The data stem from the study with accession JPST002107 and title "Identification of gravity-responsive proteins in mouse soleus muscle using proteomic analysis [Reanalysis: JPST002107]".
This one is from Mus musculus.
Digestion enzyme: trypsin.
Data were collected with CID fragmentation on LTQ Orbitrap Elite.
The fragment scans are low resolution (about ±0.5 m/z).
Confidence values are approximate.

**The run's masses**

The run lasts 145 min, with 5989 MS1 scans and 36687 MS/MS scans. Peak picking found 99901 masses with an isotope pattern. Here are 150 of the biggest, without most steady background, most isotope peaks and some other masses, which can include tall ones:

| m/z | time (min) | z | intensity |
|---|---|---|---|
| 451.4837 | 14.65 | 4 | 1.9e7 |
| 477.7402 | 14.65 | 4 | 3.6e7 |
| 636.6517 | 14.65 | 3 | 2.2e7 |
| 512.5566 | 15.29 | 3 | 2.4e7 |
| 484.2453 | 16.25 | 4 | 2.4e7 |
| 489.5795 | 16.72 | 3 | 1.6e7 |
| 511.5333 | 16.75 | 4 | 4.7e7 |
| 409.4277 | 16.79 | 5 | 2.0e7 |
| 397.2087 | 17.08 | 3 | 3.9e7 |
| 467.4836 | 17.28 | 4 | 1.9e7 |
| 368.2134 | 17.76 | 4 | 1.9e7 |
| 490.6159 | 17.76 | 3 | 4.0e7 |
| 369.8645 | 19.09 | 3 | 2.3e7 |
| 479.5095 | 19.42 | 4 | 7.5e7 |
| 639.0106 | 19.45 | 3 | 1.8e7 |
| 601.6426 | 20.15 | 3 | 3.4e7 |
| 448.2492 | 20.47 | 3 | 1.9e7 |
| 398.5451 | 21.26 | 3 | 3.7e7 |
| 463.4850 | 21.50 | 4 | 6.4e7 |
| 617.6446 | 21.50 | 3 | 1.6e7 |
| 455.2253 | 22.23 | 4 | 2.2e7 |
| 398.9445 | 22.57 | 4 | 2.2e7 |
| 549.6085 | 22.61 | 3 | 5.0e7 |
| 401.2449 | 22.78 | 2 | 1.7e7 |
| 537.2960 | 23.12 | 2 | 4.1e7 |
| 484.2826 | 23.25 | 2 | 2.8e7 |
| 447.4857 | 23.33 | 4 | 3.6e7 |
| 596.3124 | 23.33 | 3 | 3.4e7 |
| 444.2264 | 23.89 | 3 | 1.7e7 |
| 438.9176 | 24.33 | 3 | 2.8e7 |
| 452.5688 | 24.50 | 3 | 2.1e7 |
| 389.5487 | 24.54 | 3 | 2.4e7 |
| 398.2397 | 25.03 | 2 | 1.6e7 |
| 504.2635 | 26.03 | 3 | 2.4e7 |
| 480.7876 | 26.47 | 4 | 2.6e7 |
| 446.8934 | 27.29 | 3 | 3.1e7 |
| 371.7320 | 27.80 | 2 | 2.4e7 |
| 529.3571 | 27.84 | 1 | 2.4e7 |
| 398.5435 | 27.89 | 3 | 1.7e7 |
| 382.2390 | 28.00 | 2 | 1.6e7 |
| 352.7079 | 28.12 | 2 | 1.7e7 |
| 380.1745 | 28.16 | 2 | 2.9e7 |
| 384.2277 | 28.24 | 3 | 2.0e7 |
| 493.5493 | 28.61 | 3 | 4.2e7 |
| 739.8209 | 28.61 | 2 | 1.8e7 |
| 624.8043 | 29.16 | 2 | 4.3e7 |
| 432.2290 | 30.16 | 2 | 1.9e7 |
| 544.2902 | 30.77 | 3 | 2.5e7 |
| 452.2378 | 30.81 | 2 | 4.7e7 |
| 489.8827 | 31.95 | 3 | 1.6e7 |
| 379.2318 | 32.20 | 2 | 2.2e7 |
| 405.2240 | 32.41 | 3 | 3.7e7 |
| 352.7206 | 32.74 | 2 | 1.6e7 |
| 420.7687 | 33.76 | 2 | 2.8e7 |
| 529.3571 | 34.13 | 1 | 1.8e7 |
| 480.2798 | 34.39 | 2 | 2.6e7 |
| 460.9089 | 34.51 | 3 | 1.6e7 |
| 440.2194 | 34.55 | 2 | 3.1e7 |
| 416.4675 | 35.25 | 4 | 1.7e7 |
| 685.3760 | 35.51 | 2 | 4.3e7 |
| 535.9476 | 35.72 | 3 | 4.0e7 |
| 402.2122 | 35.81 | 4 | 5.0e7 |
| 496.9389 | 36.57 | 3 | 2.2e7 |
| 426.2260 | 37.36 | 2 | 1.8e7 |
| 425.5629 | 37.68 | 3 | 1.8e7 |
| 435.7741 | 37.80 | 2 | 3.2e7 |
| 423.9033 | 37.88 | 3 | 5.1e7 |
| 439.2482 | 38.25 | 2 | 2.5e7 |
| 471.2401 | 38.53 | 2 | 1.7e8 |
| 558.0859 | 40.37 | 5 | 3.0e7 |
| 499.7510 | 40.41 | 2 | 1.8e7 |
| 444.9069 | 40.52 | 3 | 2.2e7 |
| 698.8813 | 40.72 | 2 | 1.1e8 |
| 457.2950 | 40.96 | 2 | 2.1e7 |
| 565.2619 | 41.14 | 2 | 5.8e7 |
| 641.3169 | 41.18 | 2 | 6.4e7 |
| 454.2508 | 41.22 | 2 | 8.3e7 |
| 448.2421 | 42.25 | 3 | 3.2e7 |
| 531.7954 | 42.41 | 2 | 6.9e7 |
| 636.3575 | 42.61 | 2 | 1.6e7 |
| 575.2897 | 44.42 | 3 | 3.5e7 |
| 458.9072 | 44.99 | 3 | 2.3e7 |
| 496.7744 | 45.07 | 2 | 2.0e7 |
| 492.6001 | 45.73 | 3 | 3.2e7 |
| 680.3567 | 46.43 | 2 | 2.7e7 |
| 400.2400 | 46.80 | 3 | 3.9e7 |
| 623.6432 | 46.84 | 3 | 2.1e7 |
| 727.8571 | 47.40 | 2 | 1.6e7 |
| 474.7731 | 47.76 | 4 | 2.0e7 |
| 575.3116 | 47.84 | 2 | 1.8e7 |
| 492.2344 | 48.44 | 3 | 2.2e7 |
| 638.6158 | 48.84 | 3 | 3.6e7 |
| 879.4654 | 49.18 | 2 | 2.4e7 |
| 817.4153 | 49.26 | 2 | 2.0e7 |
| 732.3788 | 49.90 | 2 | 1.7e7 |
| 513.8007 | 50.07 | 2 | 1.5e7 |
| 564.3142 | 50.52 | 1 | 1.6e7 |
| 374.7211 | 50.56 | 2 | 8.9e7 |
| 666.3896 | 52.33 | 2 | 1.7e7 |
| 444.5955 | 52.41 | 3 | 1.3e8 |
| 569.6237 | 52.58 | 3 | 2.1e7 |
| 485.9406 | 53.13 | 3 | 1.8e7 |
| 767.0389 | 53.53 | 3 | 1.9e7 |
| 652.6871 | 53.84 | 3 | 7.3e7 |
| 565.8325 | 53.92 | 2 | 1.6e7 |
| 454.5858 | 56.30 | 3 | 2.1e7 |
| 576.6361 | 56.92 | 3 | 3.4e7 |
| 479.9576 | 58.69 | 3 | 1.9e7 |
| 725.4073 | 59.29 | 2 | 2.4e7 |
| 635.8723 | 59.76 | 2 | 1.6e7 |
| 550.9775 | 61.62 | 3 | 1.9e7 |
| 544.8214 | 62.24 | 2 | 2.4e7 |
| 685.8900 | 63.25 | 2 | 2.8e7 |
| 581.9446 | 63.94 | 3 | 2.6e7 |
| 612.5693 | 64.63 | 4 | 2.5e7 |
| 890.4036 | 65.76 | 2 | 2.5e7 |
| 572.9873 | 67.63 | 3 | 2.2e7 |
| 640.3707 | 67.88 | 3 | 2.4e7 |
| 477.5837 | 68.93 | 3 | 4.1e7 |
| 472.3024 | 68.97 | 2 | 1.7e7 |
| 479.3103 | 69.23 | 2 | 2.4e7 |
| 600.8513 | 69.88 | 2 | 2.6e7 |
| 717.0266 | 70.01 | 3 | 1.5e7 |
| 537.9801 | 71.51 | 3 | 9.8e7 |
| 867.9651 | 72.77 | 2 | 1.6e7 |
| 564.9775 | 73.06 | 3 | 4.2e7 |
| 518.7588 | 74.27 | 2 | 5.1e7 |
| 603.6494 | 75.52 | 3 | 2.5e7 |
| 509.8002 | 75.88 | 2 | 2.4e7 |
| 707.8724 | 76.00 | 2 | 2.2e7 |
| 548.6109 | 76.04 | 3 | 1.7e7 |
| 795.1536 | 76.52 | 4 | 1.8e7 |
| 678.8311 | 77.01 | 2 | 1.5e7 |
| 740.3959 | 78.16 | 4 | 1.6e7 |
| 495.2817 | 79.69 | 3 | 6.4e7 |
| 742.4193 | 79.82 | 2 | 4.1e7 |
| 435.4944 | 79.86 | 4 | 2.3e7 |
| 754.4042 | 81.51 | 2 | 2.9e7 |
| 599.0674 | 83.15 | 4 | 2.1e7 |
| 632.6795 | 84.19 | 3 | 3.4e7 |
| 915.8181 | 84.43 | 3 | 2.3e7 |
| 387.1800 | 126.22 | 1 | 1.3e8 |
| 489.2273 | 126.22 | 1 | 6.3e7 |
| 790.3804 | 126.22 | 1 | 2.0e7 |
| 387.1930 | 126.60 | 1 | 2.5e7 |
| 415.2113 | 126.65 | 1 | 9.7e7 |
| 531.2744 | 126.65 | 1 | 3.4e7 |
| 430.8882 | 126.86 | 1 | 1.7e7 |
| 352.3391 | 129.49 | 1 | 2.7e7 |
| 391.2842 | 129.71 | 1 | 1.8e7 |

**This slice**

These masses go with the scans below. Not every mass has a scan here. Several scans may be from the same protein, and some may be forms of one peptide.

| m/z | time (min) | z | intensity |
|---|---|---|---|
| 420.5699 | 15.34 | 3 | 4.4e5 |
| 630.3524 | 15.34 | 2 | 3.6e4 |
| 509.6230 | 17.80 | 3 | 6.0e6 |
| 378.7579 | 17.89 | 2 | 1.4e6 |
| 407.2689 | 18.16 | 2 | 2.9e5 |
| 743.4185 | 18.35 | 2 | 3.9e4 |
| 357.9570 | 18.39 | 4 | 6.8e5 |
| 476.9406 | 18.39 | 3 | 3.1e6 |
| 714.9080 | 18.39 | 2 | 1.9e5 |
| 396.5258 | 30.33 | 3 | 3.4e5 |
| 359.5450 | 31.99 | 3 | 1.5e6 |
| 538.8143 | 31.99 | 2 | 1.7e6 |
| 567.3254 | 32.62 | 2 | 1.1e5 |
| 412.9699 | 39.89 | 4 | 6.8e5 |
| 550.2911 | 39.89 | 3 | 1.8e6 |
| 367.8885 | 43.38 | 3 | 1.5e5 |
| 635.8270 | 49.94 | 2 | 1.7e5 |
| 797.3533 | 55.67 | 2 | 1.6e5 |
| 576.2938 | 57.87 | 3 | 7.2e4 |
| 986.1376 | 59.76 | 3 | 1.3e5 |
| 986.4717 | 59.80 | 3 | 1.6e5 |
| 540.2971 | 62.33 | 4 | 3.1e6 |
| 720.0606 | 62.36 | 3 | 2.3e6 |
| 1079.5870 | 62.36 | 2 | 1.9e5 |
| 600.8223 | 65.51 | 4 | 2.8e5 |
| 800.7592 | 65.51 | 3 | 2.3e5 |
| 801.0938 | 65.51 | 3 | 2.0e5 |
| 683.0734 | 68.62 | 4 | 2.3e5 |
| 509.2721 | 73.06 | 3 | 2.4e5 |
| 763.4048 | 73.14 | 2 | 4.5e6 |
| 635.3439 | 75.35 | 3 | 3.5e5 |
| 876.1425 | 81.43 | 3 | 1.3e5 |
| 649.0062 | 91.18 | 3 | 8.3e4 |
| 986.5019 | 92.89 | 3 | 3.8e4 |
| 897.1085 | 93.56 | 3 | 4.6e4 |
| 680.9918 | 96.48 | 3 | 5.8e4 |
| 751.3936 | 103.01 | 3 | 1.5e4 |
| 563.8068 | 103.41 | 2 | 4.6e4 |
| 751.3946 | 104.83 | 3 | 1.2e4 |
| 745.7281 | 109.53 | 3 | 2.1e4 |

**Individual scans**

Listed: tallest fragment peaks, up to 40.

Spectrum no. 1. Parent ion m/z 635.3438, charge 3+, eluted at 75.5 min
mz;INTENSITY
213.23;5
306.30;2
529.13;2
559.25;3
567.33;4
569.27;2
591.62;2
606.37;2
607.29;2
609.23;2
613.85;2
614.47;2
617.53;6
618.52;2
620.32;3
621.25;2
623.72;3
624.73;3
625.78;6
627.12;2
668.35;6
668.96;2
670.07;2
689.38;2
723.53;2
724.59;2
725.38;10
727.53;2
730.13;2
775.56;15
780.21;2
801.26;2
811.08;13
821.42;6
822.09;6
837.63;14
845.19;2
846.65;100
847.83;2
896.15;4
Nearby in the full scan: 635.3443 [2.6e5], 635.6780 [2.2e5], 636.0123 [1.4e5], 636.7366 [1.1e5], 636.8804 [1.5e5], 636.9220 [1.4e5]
Assigned peaks: b2 (213.23); y8++ (567.33); b6 (569.27); b12-H2O++ (620.32); y9++ (624.73); y10++ (668.35); y12++ (775.56); y13++ (811.08); y14-H2O++ (837.63); y14++ (846.65); y15++ (896.15)
Peptide candidates:
1. IVAATLSDPELFK[Carbamidomethyl]EWK	very weak
2. IVAATLSDPELFKE[Carbamidomethyl]WK	very weak
3. IVAATLSDPE[Carbamidomethyl]LFKEWK	very weak
These differ only in where the modification sits.
Source protein: Aspartate aminotransferase, cytoplasmic (Got1, P05201), if the peptide is right

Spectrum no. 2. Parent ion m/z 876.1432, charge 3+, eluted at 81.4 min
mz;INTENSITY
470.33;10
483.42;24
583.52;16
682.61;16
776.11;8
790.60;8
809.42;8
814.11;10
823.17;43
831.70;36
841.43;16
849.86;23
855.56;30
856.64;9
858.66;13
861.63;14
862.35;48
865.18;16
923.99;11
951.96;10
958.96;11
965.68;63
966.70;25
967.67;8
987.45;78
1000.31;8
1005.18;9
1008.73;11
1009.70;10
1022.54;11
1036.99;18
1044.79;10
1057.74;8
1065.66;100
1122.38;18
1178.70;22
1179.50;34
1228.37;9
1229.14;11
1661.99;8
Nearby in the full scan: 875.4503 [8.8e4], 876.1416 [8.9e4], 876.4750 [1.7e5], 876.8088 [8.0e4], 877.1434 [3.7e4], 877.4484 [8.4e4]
Assigned peaks: y4 (470.33); y5 (583.52); y6 (682.61); b15++ (831.70); y14++ (841.43); y16++ (958.96); y8 (965.68); y8 isotope (966.70); y17++ (987.45); b18++ (1022.54); y18++ (1036.99); y21++ (1178.70); y22++ (1228.37); b15 (1661.99)
Peptide candidates:
1. K[Carbamyl]VNLGVGAYRTDESQPWVLPVVR	very weak
2. [Carbamyl]-KVNLGVGAYRTDESQPWVLPVVR	very weak
These differ only in where the modification sits.
Source protein: Aspartate aminotransferase, cytoplasmic (Got1, P05201), if the peptide is right

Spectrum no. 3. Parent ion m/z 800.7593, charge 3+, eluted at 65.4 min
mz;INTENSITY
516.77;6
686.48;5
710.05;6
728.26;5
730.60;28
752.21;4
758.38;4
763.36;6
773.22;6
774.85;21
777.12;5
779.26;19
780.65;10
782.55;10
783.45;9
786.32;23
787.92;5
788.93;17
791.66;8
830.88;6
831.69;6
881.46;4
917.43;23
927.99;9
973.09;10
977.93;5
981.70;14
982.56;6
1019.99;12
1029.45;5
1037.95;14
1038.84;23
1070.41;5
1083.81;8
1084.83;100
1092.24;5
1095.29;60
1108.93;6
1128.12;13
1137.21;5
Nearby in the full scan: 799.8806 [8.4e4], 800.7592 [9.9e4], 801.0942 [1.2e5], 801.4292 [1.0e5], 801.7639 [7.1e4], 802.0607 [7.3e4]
Assigned peaks: y12++ (710.05); y13++ (774.85); y14++ (830.88); y16++ (917.43); y17++ (981.70); b18++ (1019.99); y18++ (1037.95)
Peptide candidates:
1. LVIIEGDLERTEERAELAESK	strong
Source protein: Tropomyosin alpha-3 chain (Tpm3, P21107)

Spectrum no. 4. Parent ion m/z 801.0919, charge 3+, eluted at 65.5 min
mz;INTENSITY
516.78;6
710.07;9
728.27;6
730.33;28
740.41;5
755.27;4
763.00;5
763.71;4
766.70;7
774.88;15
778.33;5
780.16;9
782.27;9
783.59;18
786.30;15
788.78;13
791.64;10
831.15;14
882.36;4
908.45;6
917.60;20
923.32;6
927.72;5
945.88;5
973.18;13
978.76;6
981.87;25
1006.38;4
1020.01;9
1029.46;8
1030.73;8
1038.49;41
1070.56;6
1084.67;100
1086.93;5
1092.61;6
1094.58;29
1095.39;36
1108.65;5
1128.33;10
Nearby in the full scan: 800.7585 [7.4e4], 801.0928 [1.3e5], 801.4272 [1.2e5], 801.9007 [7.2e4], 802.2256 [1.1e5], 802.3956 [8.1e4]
Assigned peaks: y7-NH3 or y19+++ (730.33); b7 (740.41); y13++ (774.88); y16-H2O++ (908.45); y16++ (917.60); y17-H2O++ (973.18); y17++ (981.87); b18++ (1020.01); y18-H2O++ (1029.46); y18++ (1038.49); b19++ (1084.67); y19++ (1095.39); b20++ (1128.33)
Peptide candidates:
1. LVIIEGDLER[Deamidated]TEERAELAESK	weak
Source protein: Tropomyosin alpha-3 chain (Tpm3, P21107), if the peptide is right

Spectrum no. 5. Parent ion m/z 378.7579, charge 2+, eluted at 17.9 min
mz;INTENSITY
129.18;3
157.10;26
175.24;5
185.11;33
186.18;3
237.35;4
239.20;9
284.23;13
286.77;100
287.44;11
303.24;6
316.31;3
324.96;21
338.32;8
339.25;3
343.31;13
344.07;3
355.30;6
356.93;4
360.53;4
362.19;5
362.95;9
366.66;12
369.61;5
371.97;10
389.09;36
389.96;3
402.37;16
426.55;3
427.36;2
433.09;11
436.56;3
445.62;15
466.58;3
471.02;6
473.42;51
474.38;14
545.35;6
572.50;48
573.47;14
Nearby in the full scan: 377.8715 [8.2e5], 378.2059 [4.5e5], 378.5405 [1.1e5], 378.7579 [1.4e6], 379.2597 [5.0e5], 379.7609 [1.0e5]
Assigned peaks: y1-H2O or a2 (157.10); y1 (175.24); b2 (185.11); y4++ (237.35); b3 (284.23); y5++ (286.77); y2 (303.24); y6++ (343.31); b4 (355.30); y3 (402.37); y4 (473.42); y4 isotope (474.38); y5 (572.50); y5 isotope (573.47)
Peptide candidates:
1. ALVAVKR	very strong
Source protein: Electron transfer flavoprotein subunit beta (Etfb, Q9DCW4)

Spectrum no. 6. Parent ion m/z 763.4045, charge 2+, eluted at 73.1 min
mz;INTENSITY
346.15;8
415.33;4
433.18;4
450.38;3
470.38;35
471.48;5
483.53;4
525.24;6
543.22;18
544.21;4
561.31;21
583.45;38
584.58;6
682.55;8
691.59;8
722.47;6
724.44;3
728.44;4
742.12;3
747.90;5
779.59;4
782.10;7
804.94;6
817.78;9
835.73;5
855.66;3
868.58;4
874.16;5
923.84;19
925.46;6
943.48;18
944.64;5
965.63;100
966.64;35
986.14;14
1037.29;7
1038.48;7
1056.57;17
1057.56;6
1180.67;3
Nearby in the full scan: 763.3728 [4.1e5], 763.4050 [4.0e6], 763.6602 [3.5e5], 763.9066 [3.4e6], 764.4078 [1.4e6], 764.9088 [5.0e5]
Assigned peaks: b3 (346.15); b4-H2O (415.33); b4 (433.18); y4 (470.38); y4 isotope (471.48); y8++ (483.53); b5-H2O (543.22); b5 (561.31); y5 (583.45); y5 isotope (584.58); y6 (682.55); y7 (868.58); b8-H2O (925.46); b8 (943.48); b8 isotope (944.64); y8 (965.63); y8 isotope (966.64); b9-H2O (1038.48); b9 (1056.57); b9 isotope (1057.56); y10 (1180.67)
Peptide candidates:
1. TDESQPWVLPVVR	very strong
Source protein: Aspartate aminotransferase, cytoplasmic (Got1, P05201)

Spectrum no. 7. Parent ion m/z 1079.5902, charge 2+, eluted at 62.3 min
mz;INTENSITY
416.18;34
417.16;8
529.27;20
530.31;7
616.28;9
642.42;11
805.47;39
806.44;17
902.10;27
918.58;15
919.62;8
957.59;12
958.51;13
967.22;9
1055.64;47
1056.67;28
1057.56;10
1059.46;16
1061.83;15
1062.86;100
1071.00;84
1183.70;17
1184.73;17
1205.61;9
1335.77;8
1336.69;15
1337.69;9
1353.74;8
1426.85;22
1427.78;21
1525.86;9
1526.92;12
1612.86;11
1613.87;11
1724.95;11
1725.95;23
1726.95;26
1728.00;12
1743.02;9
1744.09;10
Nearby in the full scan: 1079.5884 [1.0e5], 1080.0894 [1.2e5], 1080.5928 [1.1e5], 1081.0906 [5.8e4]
Assigned peaks: y4 (416.18); y4 isotope (417.16); y5 (529.27); y5 isotope (530.31); b5-NH3 (616.28); y6 (642.42); y7 (805.47); y7 isotope (806.44); y8 (918.58); y8 isotope (919.62); b8-NH3 (958.51); y9 (1055.64); y9 isotope (1056.67); parent-H2O++ (1071.00); y10 (1183.70); b11-H2O (1335.77); b11-NH3 (1336.69); b11-NH3 isotope (1337.69); b11 (1353.74); y12 (1426.85); y12 isotope (1427.78); y13 (1525.86); b13-NH3 (1612.86); b13-NH3 isotope (1613.87); b14-H2O (1724.95); b14-NH3 (1725.95); b14-NH3 isotope (1726.95); b14 (1743.02); b14 isotope (1744.09)
Peptide candidates:
1. QVEYLVNEKHIYLLPSGR	very strong
Source protein: Aspartate aminotransferase, cytoplasmic (Got1, P05201)

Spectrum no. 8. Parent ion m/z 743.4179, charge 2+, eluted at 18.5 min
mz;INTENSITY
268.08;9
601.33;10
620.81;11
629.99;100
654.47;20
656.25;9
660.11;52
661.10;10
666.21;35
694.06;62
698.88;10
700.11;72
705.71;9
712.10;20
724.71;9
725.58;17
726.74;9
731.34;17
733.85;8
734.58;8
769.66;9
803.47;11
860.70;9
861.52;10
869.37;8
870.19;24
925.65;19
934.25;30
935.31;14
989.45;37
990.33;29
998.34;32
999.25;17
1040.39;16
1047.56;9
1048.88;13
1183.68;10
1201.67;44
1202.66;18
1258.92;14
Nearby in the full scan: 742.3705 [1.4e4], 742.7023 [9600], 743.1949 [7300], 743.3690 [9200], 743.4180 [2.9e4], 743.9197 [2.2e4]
Assigned peaks: b2-NH3 (268.08); y12++ or y6-NH3 (601.33); b12++ (620.81); y13++ (694.06); b6 (712.10); parent-H2O++ (734.58); y9 (861.52); y10 (989.45); y10 isotope (990.33); b11 (1183.68); y12 (1201.67); y12 isotope (1202.66)
Peptide candidates:
1. VK[Carbamidomethyl]PDKSGVVTDGVK	weak
2. VKPD[Carbamidomethyl]KSGVVTDGVK	very weak
3. [Carbamidomethyl]-VKPDKSGVVTDGVK	very weak
These differ only in where the modification sits.
Source protein: Electron transfer flavoprotein subunit beta (Etfb, Q9DCW4), if the peptide is right

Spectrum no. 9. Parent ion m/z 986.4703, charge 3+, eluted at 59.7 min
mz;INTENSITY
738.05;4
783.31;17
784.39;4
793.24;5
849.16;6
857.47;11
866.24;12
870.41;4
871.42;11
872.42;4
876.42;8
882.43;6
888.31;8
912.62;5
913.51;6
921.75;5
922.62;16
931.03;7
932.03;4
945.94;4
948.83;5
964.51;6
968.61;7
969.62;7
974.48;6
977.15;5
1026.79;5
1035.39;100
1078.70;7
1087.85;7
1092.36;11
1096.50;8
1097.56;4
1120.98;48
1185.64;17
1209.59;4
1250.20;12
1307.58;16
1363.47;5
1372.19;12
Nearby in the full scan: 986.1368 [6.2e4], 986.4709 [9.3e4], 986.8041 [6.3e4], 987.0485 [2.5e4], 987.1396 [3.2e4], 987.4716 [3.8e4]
Assigned peaks: y13++ (738.05); y7 (783.31); y7 isotope (784.39); b8-H2O (870.41); b8-NH3 (871.42); b8-NH3 isotope (872.42); y8 (882.43); b8 (888.31); y16++ or b16-H2O++ (922.62); y18++ (1035.39); y19++ (1092.36); y10 (1096.50); y10 isotope (1097.56); y20++ (1120.98); y21++ (1185.64); y22++ (1250.20); y23++ (1307.58); y24++ (1372.19)
Peptide candidates:
1. LTEDEEGNPQ[Deamidated]LQQHQLITVTMSSDSR	very weak
2. LTEDEEGNPQLQQ[Deamidated]HQLITVTMSSDSR	very weak
3. LTEDEEGNPQLQ[Deamidated]QHQLITVTMSSDSR	very weak
4. LTEDEEGNPQLQQHQ[Deamidated]LITVTMSSDSR	very weak
These differ only in where the modification sits.
Source protein: Pyruvate dehydrogenase protein X component, mitochondrial (Pdhx, Q8BKZ9), if the peptide is right

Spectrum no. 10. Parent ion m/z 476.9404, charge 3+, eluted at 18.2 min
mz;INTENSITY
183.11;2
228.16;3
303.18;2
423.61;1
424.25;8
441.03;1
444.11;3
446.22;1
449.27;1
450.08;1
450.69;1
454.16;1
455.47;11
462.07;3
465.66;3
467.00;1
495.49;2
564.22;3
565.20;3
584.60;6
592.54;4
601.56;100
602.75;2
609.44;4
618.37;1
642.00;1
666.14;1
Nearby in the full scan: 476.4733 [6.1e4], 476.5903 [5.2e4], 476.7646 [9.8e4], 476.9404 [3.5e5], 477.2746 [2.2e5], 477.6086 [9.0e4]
Assigned peaks: y13+++ (444.11); b9++ (455.47); y12++ (601.56)
Peptide candidates:
1. VKPDKSGVVTDGVK	very strong
Source protein: Electron transfer flavoprotein subunit beta (Etfb, Q9DCW4)

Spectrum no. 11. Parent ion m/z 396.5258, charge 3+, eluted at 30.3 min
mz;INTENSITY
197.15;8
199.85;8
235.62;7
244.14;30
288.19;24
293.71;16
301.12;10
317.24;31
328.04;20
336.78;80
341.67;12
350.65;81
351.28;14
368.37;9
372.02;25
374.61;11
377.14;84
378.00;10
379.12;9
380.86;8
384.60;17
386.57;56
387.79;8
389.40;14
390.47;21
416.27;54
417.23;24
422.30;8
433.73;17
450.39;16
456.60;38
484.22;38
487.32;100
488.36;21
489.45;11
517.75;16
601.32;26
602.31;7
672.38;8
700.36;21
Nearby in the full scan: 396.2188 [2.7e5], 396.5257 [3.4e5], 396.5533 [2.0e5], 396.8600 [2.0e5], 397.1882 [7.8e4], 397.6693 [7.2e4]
Assigned peaks: b2 (244.14); y5++ (293.71); b6++ (351.28); b3 (372.02); b8++ (450.39); b4-NH3 (484.22); y4 (487.32); y4 isotope (488.36)
Peptide candidates:
1. NEQETVTPNR	very strong
Source protein: Zinc finger protein 28 (Zfp28, P10078)

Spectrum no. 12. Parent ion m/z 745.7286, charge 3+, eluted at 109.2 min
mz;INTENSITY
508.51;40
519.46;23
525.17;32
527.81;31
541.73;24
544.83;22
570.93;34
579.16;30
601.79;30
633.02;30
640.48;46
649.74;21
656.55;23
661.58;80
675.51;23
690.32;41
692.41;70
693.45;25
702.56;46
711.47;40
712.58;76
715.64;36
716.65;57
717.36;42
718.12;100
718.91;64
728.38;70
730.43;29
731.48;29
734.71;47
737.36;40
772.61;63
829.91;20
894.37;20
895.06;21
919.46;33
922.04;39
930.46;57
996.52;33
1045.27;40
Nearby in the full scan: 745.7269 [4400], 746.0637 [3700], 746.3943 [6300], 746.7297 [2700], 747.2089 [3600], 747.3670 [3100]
Assigned peaks: b8++ (508.51); y9++ (525.17); y5 (579.16); b5 (640.48); b11-H2O++ (649.74); y6 (692.41); y6 isotope (693.45); b6 (737.36); b13++ (772.61); b15++ (894.37); y8 (919.46); b16++ (930.46); b18++ (1045.27)
Peptide candidates:
1. IRQELPFMATENIIMAMVK	very strong
Source protein: Adenylosuccinate lyase (Adsl, P54822)

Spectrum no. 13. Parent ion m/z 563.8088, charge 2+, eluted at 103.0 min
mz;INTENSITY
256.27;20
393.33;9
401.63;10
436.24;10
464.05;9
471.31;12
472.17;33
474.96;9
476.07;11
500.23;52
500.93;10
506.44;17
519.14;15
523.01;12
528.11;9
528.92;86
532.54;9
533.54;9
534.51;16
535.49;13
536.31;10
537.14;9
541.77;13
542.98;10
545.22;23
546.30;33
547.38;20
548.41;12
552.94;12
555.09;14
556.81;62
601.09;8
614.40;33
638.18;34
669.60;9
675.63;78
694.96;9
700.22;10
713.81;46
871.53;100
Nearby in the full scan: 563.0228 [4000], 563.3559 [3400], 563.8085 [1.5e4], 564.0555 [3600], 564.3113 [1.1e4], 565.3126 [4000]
Assigned peaks: nothing assigned
Peptide candidates: no confident match

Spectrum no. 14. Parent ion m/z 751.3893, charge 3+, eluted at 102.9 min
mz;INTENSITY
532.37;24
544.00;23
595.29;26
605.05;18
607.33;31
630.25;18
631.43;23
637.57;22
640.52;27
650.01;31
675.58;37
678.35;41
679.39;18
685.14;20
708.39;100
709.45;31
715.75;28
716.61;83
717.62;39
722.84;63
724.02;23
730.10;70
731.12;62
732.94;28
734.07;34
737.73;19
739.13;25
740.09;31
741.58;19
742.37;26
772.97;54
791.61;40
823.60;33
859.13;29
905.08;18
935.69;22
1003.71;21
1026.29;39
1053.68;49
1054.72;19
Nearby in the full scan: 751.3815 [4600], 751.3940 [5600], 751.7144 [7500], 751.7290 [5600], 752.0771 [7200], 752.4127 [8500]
Assigned peaks: b9++ (544.00); y5 (595.29); b5 (640.52); y12++ (685.14); y6 (708.39); y6 isotope (709.45); b12++ (716.61); b13++ (772.97); b18++ (1053.68)
Peptide candidates:
1. IRQELPFMATEN[Deamidated]IIM[Oxidation]AMVK	very weak
2. IRQ[Deamidated]ELPFMATENIIM[Oxidation]AMVK	very weak
3. IRQ[Deamidated]ELPFMATENIIMAM[Oxidation]VK	very weak
These differ only in where the modification sits.
Source protein: Adenylosuccinate lyase (Adsl, P54822), if the peptide is right

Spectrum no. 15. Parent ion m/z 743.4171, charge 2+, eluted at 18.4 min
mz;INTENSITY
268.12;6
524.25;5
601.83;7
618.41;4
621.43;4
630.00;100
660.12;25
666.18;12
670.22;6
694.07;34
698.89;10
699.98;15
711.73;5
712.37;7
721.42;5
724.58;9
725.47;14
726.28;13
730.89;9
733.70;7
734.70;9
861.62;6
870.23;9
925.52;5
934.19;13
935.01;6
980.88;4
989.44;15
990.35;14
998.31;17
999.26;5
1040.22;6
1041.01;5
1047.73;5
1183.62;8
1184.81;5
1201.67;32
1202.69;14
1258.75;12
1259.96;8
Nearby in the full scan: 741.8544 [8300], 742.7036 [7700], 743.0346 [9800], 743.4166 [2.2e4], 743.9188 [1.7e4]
Assigned peaks: y6 (618.41); y12++ (630.00); y13++ (694.07); b6 (712.37); parent-H2O++ (734.70); y9 (861.62); y10 (989.44); b11 (1183.62); b11 isotope (1184.81); y12 (1258.75)
Peptide candidates:
1. VKPD[Carbamidomethyl]KSGVVTDGVK	weak
2. VKPDK[Carbamidomethyl]SGVVTDGVK	very weak
3. VK[Carbamidomethyl]PDKSGVVTDGVK	very weak
These differ only in where the modification sits.
Source protein: Electron transfer flavoprotein subunit beta (Etfb, Q9DCW4), if the peptide is right

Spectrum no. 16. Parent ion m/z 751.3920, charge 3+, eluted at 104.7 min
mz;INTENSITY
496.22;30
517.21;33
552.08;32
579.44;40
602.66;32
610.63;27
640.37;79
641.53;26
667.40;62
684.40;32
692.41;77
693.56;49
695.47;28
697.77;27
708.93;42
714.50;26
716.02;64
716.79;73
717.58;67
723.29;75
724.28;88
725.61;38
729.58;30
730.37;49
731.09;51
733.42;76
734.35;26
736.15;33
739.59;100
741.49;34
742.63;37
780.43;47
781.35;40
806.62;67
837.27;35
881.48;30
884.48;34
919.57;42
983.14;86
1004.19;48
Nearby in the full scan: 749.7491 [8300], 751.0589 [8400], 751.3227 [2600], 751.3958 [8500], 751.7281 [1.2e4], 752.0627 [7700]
Assigned peaks: b9++ (552.08); y5 (579.44); b10++ (602.66); y11++ (610.63); b5 (640.37); b5 isotope (641.53); y12++ (684.40); y6 (692.41); b12++ (724.28); b13++ (780.43); y14++ (806.62); b14++ (837.27); b7 (884.48); y8 (919.57)
Peptide candidates:
1. IRQELPFM[Oxidation]ATENIIMAMVK as its M+1 isotope	moderate
2. IRQ[Deamidated]ELPFM[Oxidation]ATENIIMAMVK	very weak
The 1 Da shift has two readings: isotope or deamidation.
Source protein: Adenylosuccinate lyase (Adsl, P54822)

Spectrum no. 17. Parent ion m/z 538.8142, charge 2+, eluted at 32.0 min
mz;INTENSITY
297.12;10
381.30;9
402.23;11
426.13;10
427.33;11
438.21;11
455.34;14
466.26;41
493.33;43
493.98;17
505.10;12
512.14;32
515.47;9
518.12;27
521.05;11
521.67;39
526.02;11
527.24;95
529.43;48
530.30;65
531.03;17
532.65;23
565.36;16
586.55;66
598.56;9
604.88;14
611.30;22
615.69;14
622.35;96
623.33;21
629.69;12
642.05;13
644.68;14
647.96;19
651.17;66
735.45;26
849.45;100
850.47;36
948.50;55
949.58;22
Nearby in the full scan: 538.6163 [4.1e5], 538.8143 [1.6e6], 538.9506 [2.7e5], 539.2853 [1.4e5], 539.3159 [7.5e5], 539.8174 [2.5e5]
Assigned peaks: a4 (427.33); b4-NH3 (438.21); b4 (455.34); y4 (466.26); parent-H2O++ (530.30); y5 (565.36); b6 (611.30); y6 (622.35); y6 isotope (623.33); y7 (735.45); y8 (849.45); y8 isotope (850.47); y9 (948.50); y9 isotope (949.58)
Peptide candidates:
1. KVNLGVGAYR	very strong
Source protein: Aspartate aminotransferase, cytoplasmic (Got1, P05201)

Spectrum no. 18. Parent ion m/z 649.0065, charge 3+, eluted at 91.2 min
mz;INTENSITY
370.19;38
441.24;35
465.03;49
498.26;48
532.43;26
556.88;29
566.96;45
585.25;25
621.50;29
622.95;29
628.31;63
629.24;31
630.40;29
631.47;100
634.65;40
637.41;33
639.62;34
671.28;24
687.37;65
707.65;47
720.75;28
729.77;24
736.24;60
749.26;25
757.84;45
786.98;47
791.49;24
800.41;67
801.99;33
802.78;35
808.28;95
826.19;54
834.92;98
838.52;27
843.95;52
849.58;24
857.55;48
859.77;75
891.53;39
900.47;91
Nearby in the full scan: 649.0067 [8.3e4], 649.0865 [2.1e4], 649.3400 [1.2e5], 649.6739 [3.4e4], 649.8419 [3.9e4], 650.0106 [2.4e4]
Assigned peaks: y4 (532.43); y10++ (585.25); y5 (631.47); y12++ (671.28); b13++ (707.65); y13++ (720.75); b14++ (757.84); y14++ (801.99); y15++ (859.77); b16++ (900.47)
Peptide candidates:
1. NLDYVATSIHEAVTK[Carbamyl]IQ	moderate
Source protein: Aspartate aminotransferase, cytoplasmic (Got1, P05201), if the peptide is right

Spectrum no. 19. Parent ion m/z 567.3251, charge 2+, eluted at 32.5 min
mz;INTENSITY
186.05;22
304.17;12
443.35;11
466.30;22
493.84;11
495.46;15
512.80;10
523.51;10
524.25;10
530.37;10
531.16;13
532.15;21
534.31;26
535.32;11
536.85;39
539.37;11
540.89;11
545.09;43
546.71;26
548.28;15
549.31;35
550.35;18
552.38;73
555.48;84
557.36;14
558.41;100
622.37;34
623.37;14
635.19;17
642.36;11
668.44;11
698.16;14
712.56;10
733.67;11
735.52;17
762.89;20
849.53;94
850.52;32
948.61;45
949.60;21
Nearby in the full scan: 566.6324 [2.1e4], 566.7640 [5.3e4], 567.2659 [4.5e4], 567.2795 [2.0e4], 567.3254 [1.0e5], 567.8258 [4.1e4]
Relative to scan 17, this peptide measures about 57.02 Da heavier. The peaks in common include that scan's y4, y6, y7, y8 and y9. Shifted by that mass: scan 17's b6 to 668.44.
Assigned peaks: y4 (466.30); b4-NH3 (495.46); b5-NH3 (552.38); parent-H2O++ (558.41); y6 (622.37); y6 isotope (623.37); b6 (668.44); y7 (735.52); y8 (849.53); y8 isotope (850.52); y9 (948.61); y9 isotope (949.60)
Peptide candidates:
1. K[Carbamidomethyl]VNLGVGAYR	moderate
2. [Carbamidomethyl]-KVNLGVGAYR	very weak
These differ only in where the modification sits.
Source protein: Aspartate aminotransferase, cytoplasmic (Got1, P05201)

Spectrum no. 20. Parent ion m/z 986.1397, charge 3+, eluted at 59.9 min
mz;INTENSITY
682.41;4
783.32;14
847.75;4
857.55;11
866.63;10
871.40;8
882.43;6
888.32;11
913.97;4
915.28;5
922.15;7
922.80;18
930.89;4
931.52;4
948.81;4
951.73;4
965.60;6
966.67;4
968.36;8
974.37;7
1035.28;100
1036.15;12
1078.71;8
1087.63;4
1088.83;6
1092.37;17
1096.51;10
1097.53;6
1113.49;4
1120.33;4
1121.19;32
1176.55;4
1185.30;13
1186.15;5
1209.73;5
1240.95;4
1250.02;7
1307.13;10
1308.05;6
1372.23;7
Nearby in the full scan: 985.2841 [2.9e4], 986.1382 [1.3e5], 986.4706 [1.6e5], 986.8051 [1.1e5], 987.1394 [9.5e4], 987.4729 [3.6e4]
Assigned peaks: y6 (682.41); y7 (783.32); b8-NH3 (871.40); y8 (882.43); b8 (888.32); y16++ (922.80); b16++ (930.89); b9-NH3 (968.36); y18++ (1035.28); b19-H2O++ (1078.71); b19++ (1087.63); y19++ (1092.37); y10 (1096.51); y10 isotope (1097.53); b10 (1113.49); y21++ (1185.30); y11 (1209.73); y23++ (1307.13)
Peptide candidates:
1. LTEDEEGNPQLQQHQLITVTMSSDSR	strong
Source protein: Pyruvate dehydrogenase protein X component, mitochondrial (Pdhx, Q8BKZ9)

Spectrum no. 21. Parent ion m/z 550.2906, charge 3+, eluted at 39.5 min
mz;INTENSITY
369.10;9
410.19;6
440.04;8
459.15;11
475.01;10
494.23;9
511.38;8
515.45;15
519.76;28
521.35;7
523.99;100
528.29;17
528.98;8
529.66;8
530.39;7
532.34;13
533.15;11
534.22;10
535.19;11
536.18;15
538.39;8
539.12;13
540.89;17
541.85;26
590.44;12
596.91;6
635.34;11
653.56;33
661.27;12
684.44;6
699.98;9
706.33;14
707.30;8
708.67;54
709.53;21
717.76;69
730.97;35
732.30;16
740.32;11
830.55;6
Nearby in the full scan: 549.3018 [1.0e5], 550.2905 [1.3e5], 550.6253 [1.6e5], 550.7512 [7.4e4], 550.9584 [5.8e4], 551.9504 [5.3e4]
Assigned peaks: y7++ (410.19); y8++ (475.01); y13+++ (521.35); y9++ (532.34); y10++ (596.91); y5 (635.34); y11++ (653.56); y6 (706.33); y6 isotope (707.30); y12++ (717.76); b7 (830.55)
Peptide candidates:
1. SKQLEDELATMQKK	very strong
Source protein: Tropomyosin alpha-3 chain (Tpm3, P21107)

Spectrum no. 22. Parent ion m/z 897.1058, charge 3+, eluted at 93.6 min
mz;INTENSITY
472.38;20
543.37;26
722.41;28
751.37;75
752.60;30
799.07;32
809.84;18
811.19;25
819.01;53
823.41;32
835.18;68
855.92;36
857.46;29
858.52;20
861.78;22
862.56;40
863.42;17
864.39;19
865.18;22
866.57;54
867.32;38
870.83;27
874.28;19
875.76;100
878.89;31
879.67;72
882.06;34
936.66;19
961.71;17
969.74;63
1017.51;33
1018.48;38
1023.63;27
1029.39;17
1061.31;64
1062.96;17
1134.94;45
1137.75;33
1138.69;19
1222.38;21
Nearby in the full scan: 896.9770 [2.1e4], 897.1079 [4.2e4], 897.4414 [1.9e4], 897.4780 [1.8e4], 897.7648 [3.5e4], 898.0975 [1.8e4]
Assigned peaks: y7 (751.37); b14++ (799.07); y22+++ or y15-H2O++ (835.18); y8 (866.57); y18++ (1017.51); b18++ (1018.48); y19++ (1061.31); y20++ (1134.94)
Peptide candidates:
1. ADAYFSPIHSQLEHLLDPSSFTGR as its M+1 isotope	moderate
2. ADAYFSPIHSQ[Deamidated]LEHLLDPSSFTGR	very weak
The 1 Da shift has two readings: isotope or deamidation.
Source protein: Adenylosuccinate lyase (Adsl, P54822)

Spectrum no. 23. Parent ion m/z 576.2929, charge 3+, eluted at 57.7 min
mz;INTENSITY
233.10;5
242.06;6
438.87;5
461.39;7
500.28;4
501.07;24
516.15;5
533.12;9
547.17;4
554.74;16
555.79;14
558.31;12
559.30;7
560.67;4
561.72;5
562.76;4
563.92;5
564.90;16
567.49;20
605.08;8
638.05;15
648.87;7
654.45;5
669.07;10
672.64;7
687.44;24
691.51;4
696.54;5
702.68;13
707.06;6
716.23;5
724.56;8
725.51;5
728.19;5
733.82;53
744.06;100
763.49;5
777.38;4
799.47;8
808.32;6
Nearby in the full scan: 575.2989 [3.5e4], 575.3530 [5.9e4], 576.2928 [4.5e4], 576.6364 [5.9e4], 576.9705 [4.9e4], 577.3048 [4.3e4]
Assigned peaks: a2 (233.10); y4 or b9++ (533.12); b11++ (654.45); y11++ (669.07); b12++ (702.68); y12++ (733.82)
Peptide candidates:
1. FLETFKANLENPM[Oxidation]R as its M+1 isotope	very weak
Source protein: Pyruvate dehydrogenase protein X component, mitochondrial (Pdhx, Q8BKZ9), if the peptide is right

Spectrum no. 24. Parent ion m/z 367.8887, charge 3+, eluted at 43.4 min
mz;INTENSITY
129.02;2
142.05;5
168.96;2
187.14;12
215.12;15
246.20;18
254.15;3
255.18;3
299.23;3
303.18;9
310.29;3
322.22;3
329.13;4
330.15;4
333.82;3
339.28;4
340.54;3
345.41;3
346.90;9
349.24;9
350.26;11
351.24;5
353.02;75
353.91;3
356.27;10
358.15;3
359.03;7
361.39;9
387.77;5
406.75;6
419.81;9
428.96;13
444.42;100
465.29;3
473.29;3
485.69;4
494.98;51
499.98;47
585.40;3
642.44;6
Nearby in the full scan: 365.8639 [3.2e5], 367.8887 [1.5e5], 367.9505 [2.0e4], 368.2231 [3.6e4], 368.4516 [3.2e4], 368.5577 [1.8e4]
Assigned peaks: a2 (187.14); b2 (215.12); y2 (246.20); b3-H2O (310.29); y3 (361.39); y6++ (387.77); b7-H2O++ (419.81); b7++ (428.96); y7++ (444.42); y8++ (494.98)
Peptide candidates:
1. LTLDK[Carbamidomethyl]LDVK	moderate
2. LTLDKLD[Carbamidomethyl]VK	very weak
These differ only in where the modification sits.
Source protein: Phosphoglycerate kinase 1 (Pgk1, P09411), if the peptide is right

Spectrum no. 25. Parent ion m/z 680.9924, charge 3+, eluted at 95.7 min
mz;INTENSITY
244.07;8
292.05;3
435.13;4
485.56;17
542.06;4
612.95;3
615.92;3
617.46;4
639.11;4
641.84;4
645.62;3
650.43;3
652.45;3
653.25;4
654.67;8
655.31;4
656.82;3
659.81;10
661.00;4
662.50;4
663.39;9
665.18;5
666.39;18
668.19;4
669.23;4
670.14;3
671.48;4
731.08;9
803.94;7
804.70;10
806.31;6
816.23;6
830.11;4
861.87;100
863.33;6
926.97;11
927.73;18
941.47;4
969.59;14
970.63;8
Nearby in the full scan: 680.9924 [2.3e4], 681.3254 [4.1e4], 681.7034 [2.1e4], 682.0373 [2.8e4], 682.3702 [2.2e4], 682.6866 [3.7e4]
Assigned peaks: a2 (292.05); b3 (435.13); y8++ (485.56); y9++ (542.06); y13++ (803.94); y14++ (861.87); y15++ (926.97); y8 (969.59); y8 isotope (970.63)
Peptide candidates:
1. [Carbamidomethyl]-MMDFETFLPM[Oxidation]LQHISK	very weak
2. M[Carbamidomethyl]MDFETFLPM[Oxidation]LQHISK	very weak
These differ only in where the modification sits.
Source protein: Myosin light chain 3 (Myl3, P09542), if the peptide is right

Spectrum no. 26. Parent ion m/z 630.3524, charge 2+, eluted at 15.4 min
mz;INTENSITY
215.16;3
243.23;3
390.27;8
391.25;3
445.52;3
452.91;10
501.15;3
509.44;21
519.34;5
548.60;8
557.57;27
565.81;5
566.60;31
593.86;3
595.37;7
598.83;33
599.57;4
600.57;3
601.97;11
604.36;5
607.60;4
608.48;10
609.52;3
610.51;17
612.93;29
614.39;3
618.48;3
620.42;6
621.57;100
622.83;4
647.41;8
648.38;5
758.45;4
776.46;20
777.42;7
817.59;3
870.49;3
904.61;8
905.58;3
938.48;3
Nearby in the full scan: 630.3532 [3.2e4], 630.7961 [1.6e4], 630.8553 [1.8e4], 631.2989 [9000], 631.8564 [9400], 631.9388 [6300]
Assigned peaks: a2 (215.16); b2 (243.23); y3 (390.27); y3 isotope (391.25); y7++ (452.91); y8++ (509.44); y4 (519.34); b5-H2O (595.37); parent-H2O++ (621.57); y5 (647.41); y6-H2O (758.45); y6 (776.46); y6 isotope (777.42); b7 (870.49); y7 (904.61); y7 isotope (905.58)
Peptide candidates:
1. EILKEQESRK	very strong
Source protein: Parkinson disease protein 7 homolog (Park7, Q99LX0)

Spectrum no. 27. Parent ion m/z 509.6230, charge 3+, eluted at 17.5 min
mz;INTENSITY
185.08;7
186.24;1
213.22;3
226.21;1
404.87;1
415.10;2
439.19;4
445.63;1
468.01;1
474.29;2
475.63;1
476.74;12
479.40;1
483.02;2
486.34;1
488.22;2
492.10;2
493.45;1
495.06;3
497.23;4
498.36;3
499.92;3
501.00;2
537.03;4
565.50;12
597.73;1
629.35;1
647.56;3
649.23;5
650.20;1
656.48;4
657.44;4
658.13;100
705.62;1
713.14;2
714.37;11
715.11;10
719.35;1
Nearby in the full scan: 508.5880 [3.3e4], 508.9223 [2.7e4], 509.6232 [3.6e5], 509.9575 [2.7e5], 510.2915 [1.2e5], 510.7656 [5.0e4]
Assigned peaks: nothing assigned
Peptide candidates: unidentified

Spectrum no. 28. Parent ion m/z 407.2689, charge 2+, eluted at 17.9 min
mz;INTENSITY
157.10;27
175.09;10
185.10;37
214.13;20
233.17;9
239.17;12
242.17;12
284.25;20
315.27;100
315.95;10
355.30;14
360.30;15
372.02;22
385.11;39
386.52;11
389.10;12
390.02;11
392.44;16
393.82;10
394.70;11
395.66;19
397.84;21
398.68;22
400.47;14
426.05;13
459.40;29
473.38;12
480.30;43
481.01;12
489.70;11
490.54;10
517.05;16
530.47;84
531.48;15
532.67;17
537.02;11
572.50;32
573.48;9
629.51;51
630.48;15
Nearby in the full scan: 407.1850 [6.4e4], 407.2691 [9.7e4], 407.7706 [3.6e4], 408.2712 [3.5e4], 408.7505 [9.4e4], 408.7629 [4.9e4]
Against scan 5, the neutral mass is about 57.02 Da heavier. Recurring here: that scan's b2, b3, b4 and y1. Shifted by that mass, divided by the ion's charge: scan 5's y2 to 360.30, y3 to 459.40, y4 to 530.47, y5 to 629.51, y5++ to 315.27.
Assigned peaks: a2 or y1-H2O (157.10); y1 (175.09); b2 (185.10); b3 (284.25); y5++ (315.27); b4 (355.30); y2 (360.30); y6++ (372.02); y3 (459.40); y4 (530.47); y4 isotope (531.48); y5 (629.51); y5 isotope (630.48)
Peptide candidates:
1. ALVAVK[Carbamidomethyl]R	strong
Source protein: Electron transfer flavoprotein subunit beta (Etfb, Q9DCW4)

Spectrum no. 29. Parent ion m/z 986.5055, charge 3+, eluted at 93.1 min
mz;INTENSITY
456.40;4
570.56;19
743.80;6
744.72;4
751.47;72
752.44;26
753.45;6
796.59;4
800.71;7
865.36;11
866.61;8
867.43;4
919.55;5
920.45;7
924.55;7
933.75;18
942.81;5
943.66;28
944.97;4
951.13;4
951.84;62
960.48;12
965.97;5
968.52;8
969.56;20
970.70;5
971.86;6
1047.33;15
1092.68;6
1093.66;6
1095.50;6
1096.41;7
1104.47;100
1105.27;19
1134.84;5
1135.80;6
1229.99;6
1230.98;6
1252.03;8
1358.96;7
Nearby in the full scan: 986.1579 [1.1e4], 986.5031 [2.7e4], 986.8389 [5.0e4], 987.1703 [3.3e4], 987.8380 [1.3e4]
Assigned peaks: b4 (456.40); y7 (751.47); y7 isotope (752.44); b15++ (865.36); y8 (866.61); y8 isotope (867.43); b8 (924.55); b16++ (933.75); y17-H2O++ or y17-NH3++ (960.48); y10 (1092.68); b19++ (1104.47); y22++ (1252.03)
Peptide candidates:
1. IRADAYFSPIHSQLEHLLDPSSFTGR	strong
Source protein: Adenylosuccinate lyase (Adsl, P54822)

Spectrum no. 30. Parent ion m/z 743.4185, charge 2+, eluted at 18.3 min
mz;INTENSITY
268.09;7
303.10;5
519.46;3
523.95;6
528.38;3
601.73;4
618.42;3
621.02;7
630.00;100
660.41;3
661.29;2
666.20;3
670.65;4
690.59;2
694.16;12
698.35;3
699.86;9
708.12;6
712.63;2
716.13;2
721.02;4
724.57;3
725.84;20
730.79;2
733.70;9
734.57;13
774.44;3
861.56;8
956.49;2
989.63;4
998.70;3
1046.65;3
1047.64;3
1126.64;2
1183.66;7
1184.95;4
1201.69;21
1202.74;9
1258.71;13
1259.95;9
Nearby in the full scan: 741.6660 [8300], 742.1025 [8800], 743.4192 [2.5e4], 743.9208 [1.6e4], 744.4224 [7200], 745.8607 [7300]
Assigned peaks: y3 (303.10); y5 (519.46); y10++ (523.95); y6 (618.42); y12++ (630.00); y13++ (694.16); parent-H2O++ (734.57); y8 (774.44); y9 (861.56); y10 (1046.65); y10 isotope (1047.64); b11 (1183.66); y12 (1258.71)
Peptide candidates:
1. VKPDK[Carbamidomethyl]SGVVTDGVK	moderate
2. VKPD[Carbamidomethyl]KSGVVTDGVK	very weak
These differ only in where the modification sits.
Source protein: Electron transfer flavoprotein subunit beta (Etfb, Q9DCW4), if the peptide is right

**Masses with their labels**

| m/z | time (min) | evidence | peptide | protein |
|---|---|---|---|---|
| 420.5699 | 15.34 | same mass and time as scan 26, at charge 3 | EILKEQESRK | Park7 |
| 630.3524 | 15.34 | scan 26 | EILKEQESRK | Park7 |
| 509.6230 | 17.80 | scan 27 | unlabelled | - |
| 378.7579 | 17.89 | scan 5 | ALVAVKR | Etfb |
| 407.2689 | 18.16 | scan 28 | ALVAVK[Carbamidomethyl]R | Etfb |
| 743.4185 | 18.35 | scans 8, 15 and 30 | VKPDK[Carbamidomethyl]SGVVTDGVK (uncertain) | Etfb, if the peptide is right |
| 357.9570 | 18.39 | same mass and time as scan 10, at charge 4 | VKPDKSGVVTDGVK | Etfb |
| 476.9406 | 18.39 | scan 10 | VKPDKSGVVTDGVK | Etfb |
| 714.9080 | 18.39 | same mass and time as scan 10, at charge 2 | VKPDKSGVVTDGVK | Etfb |
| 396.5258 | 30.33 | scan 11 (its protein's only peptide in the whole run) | NEQETVTPNR | Zfp28 (rests on one peptide) |
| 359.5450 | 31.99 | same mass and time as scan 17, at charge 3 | KVNLGVGAYR | Got1 |
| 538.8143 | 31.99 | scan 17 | KVNLGVGAYR | Got1 |
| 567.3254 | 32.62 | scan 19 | K[Carbamidomethyl]VNLGVGAYR (site uncertain) | Got1 |
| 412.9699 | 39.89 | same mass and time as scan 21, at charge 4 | SKQLEDELATMQKK | Tpm3 |
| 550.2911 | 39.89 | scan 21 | SKQLEDELATMQKK | Tpm3 |
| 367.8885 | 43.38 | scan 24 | LTLDK[Carbamidomethyl]LDVK (uncertain) | Pgk1, if the peptide is right |
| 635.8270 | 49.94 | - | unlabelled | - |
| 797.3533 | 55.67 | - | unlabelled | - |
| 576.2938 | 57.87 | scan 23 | FLETFKANLENPM[Oxidation]R as its M+1 isotope (only a guess) | Pdhx, if the peptide is right |
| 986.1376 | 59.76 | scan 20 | LTEDEEGNPQLQQHQLITVTMSSDSR | Pdhx |
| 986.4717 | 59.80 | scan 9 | LTEDEEGNPQ[Deamidated]LQQHQLITVTMSSDSR (only a guess) | Pdhx, if the peptide is right |
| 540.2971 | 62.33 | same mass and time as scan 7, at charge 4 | QVEYLVNEKHIYLLPSGR | Got1 |
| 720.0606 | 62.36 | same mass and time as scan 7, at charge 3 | QVEYLVNEKHIYLLPSGR | Got1 |
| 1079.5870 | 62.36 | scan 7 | QVEYLVNEKHIYLLPSGR | Got1 |
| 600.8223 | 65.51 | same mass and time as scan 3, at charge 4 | LVIIEGDLERTEERAELAESK | Tpm3 |
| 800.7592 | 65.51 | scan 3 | LVIIEGDLERTEERAELAESK | Tpm3 |
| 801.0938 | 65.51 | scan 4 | LVIIEGDLER[Deamidated]TEERAELAESK (only a guess) | Tpm3, if the peptide is right |
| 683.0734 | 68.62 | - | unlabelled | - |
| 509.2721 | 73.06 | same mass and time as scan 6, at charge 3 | TDESQPWVLPVVR | Got1 |
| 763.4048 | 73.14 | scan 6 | TDESQPWVLPVVR | Got1 |
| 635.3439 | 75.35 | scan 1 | IVAATLSDPELFK[Carbamidomethyl]EWK (only a guess) | Got1, if the peptide is right |
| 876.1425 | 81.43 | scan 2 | K[Carbamyl]VNLGVGAYRTDESQPWVLPVVR (only a guess) | Got1, if the peptide is right |
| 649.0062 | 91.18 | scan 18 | NLDYVATSIHEAVTK[Carbamyl]IQ (uncertain) | Got1, if the peptide is right |
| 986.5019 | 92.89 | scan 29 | IRADAYFSPIHSQLEHLLDPSSFTGR | Adsl |
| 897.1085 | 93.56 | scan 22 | ADAYFSPIHSQLEHLLDPSSFTGR as its M+1 isotope (uncertain) | Adsl |
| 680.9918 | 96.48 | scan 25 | [Carbamidomethyl]-MMDFETFLPM[Oxidation]LQHISK (only a guess) | Myl3, if the peptide is right |
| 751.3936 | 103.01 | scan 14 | IRQELPFMATEN[Deamidated]IIM[Oxidation]AMVK (only a guess) | Adsl, if the peptide is right |
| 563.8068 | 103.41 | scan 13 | unlabelled | - |
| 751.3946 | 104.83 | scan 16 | IRQELPFM[Oxidation]ATENIIMAMVK as its M+1 isotope (uncertain) | Adsl |
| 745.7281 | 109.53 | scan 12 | IRQELPFMATENIIMAMVK | Adsl |

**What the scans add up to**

- Scans 3 and 21: 2 peptides of Tropomyosin alpha-3 chain (Tpm3, P21107). These scans cover residues 37-50 and 170-190 of its 285 residues. Scan 4 may belong here too.
- Scans 5, 10 and 28: 2 peptides of Electron transfer flavoprotein subunit beta (Etfb, Q9DCW4). These scans cover residues 6-12 and 22-35 of its 255 residues. Scans 8, 15 and 30 may belong here too.
- Scans 6, 7, 17 and 19: 3 peptides of Aspartate aminotransferase, cytoplasmic (Got1, P05201). These scans cover residues 33-55 and 370-387 of its 413 residues. Scans 1, 2 and 18 may belong here too.
- Scans 12, 16, 22 and 29: 3 peptides of Adenylosuccinate lyase (Adsl, P54822). These scans cover residues 373-391 and 427-452 of its 484 residues. Scan 14 may belong here too.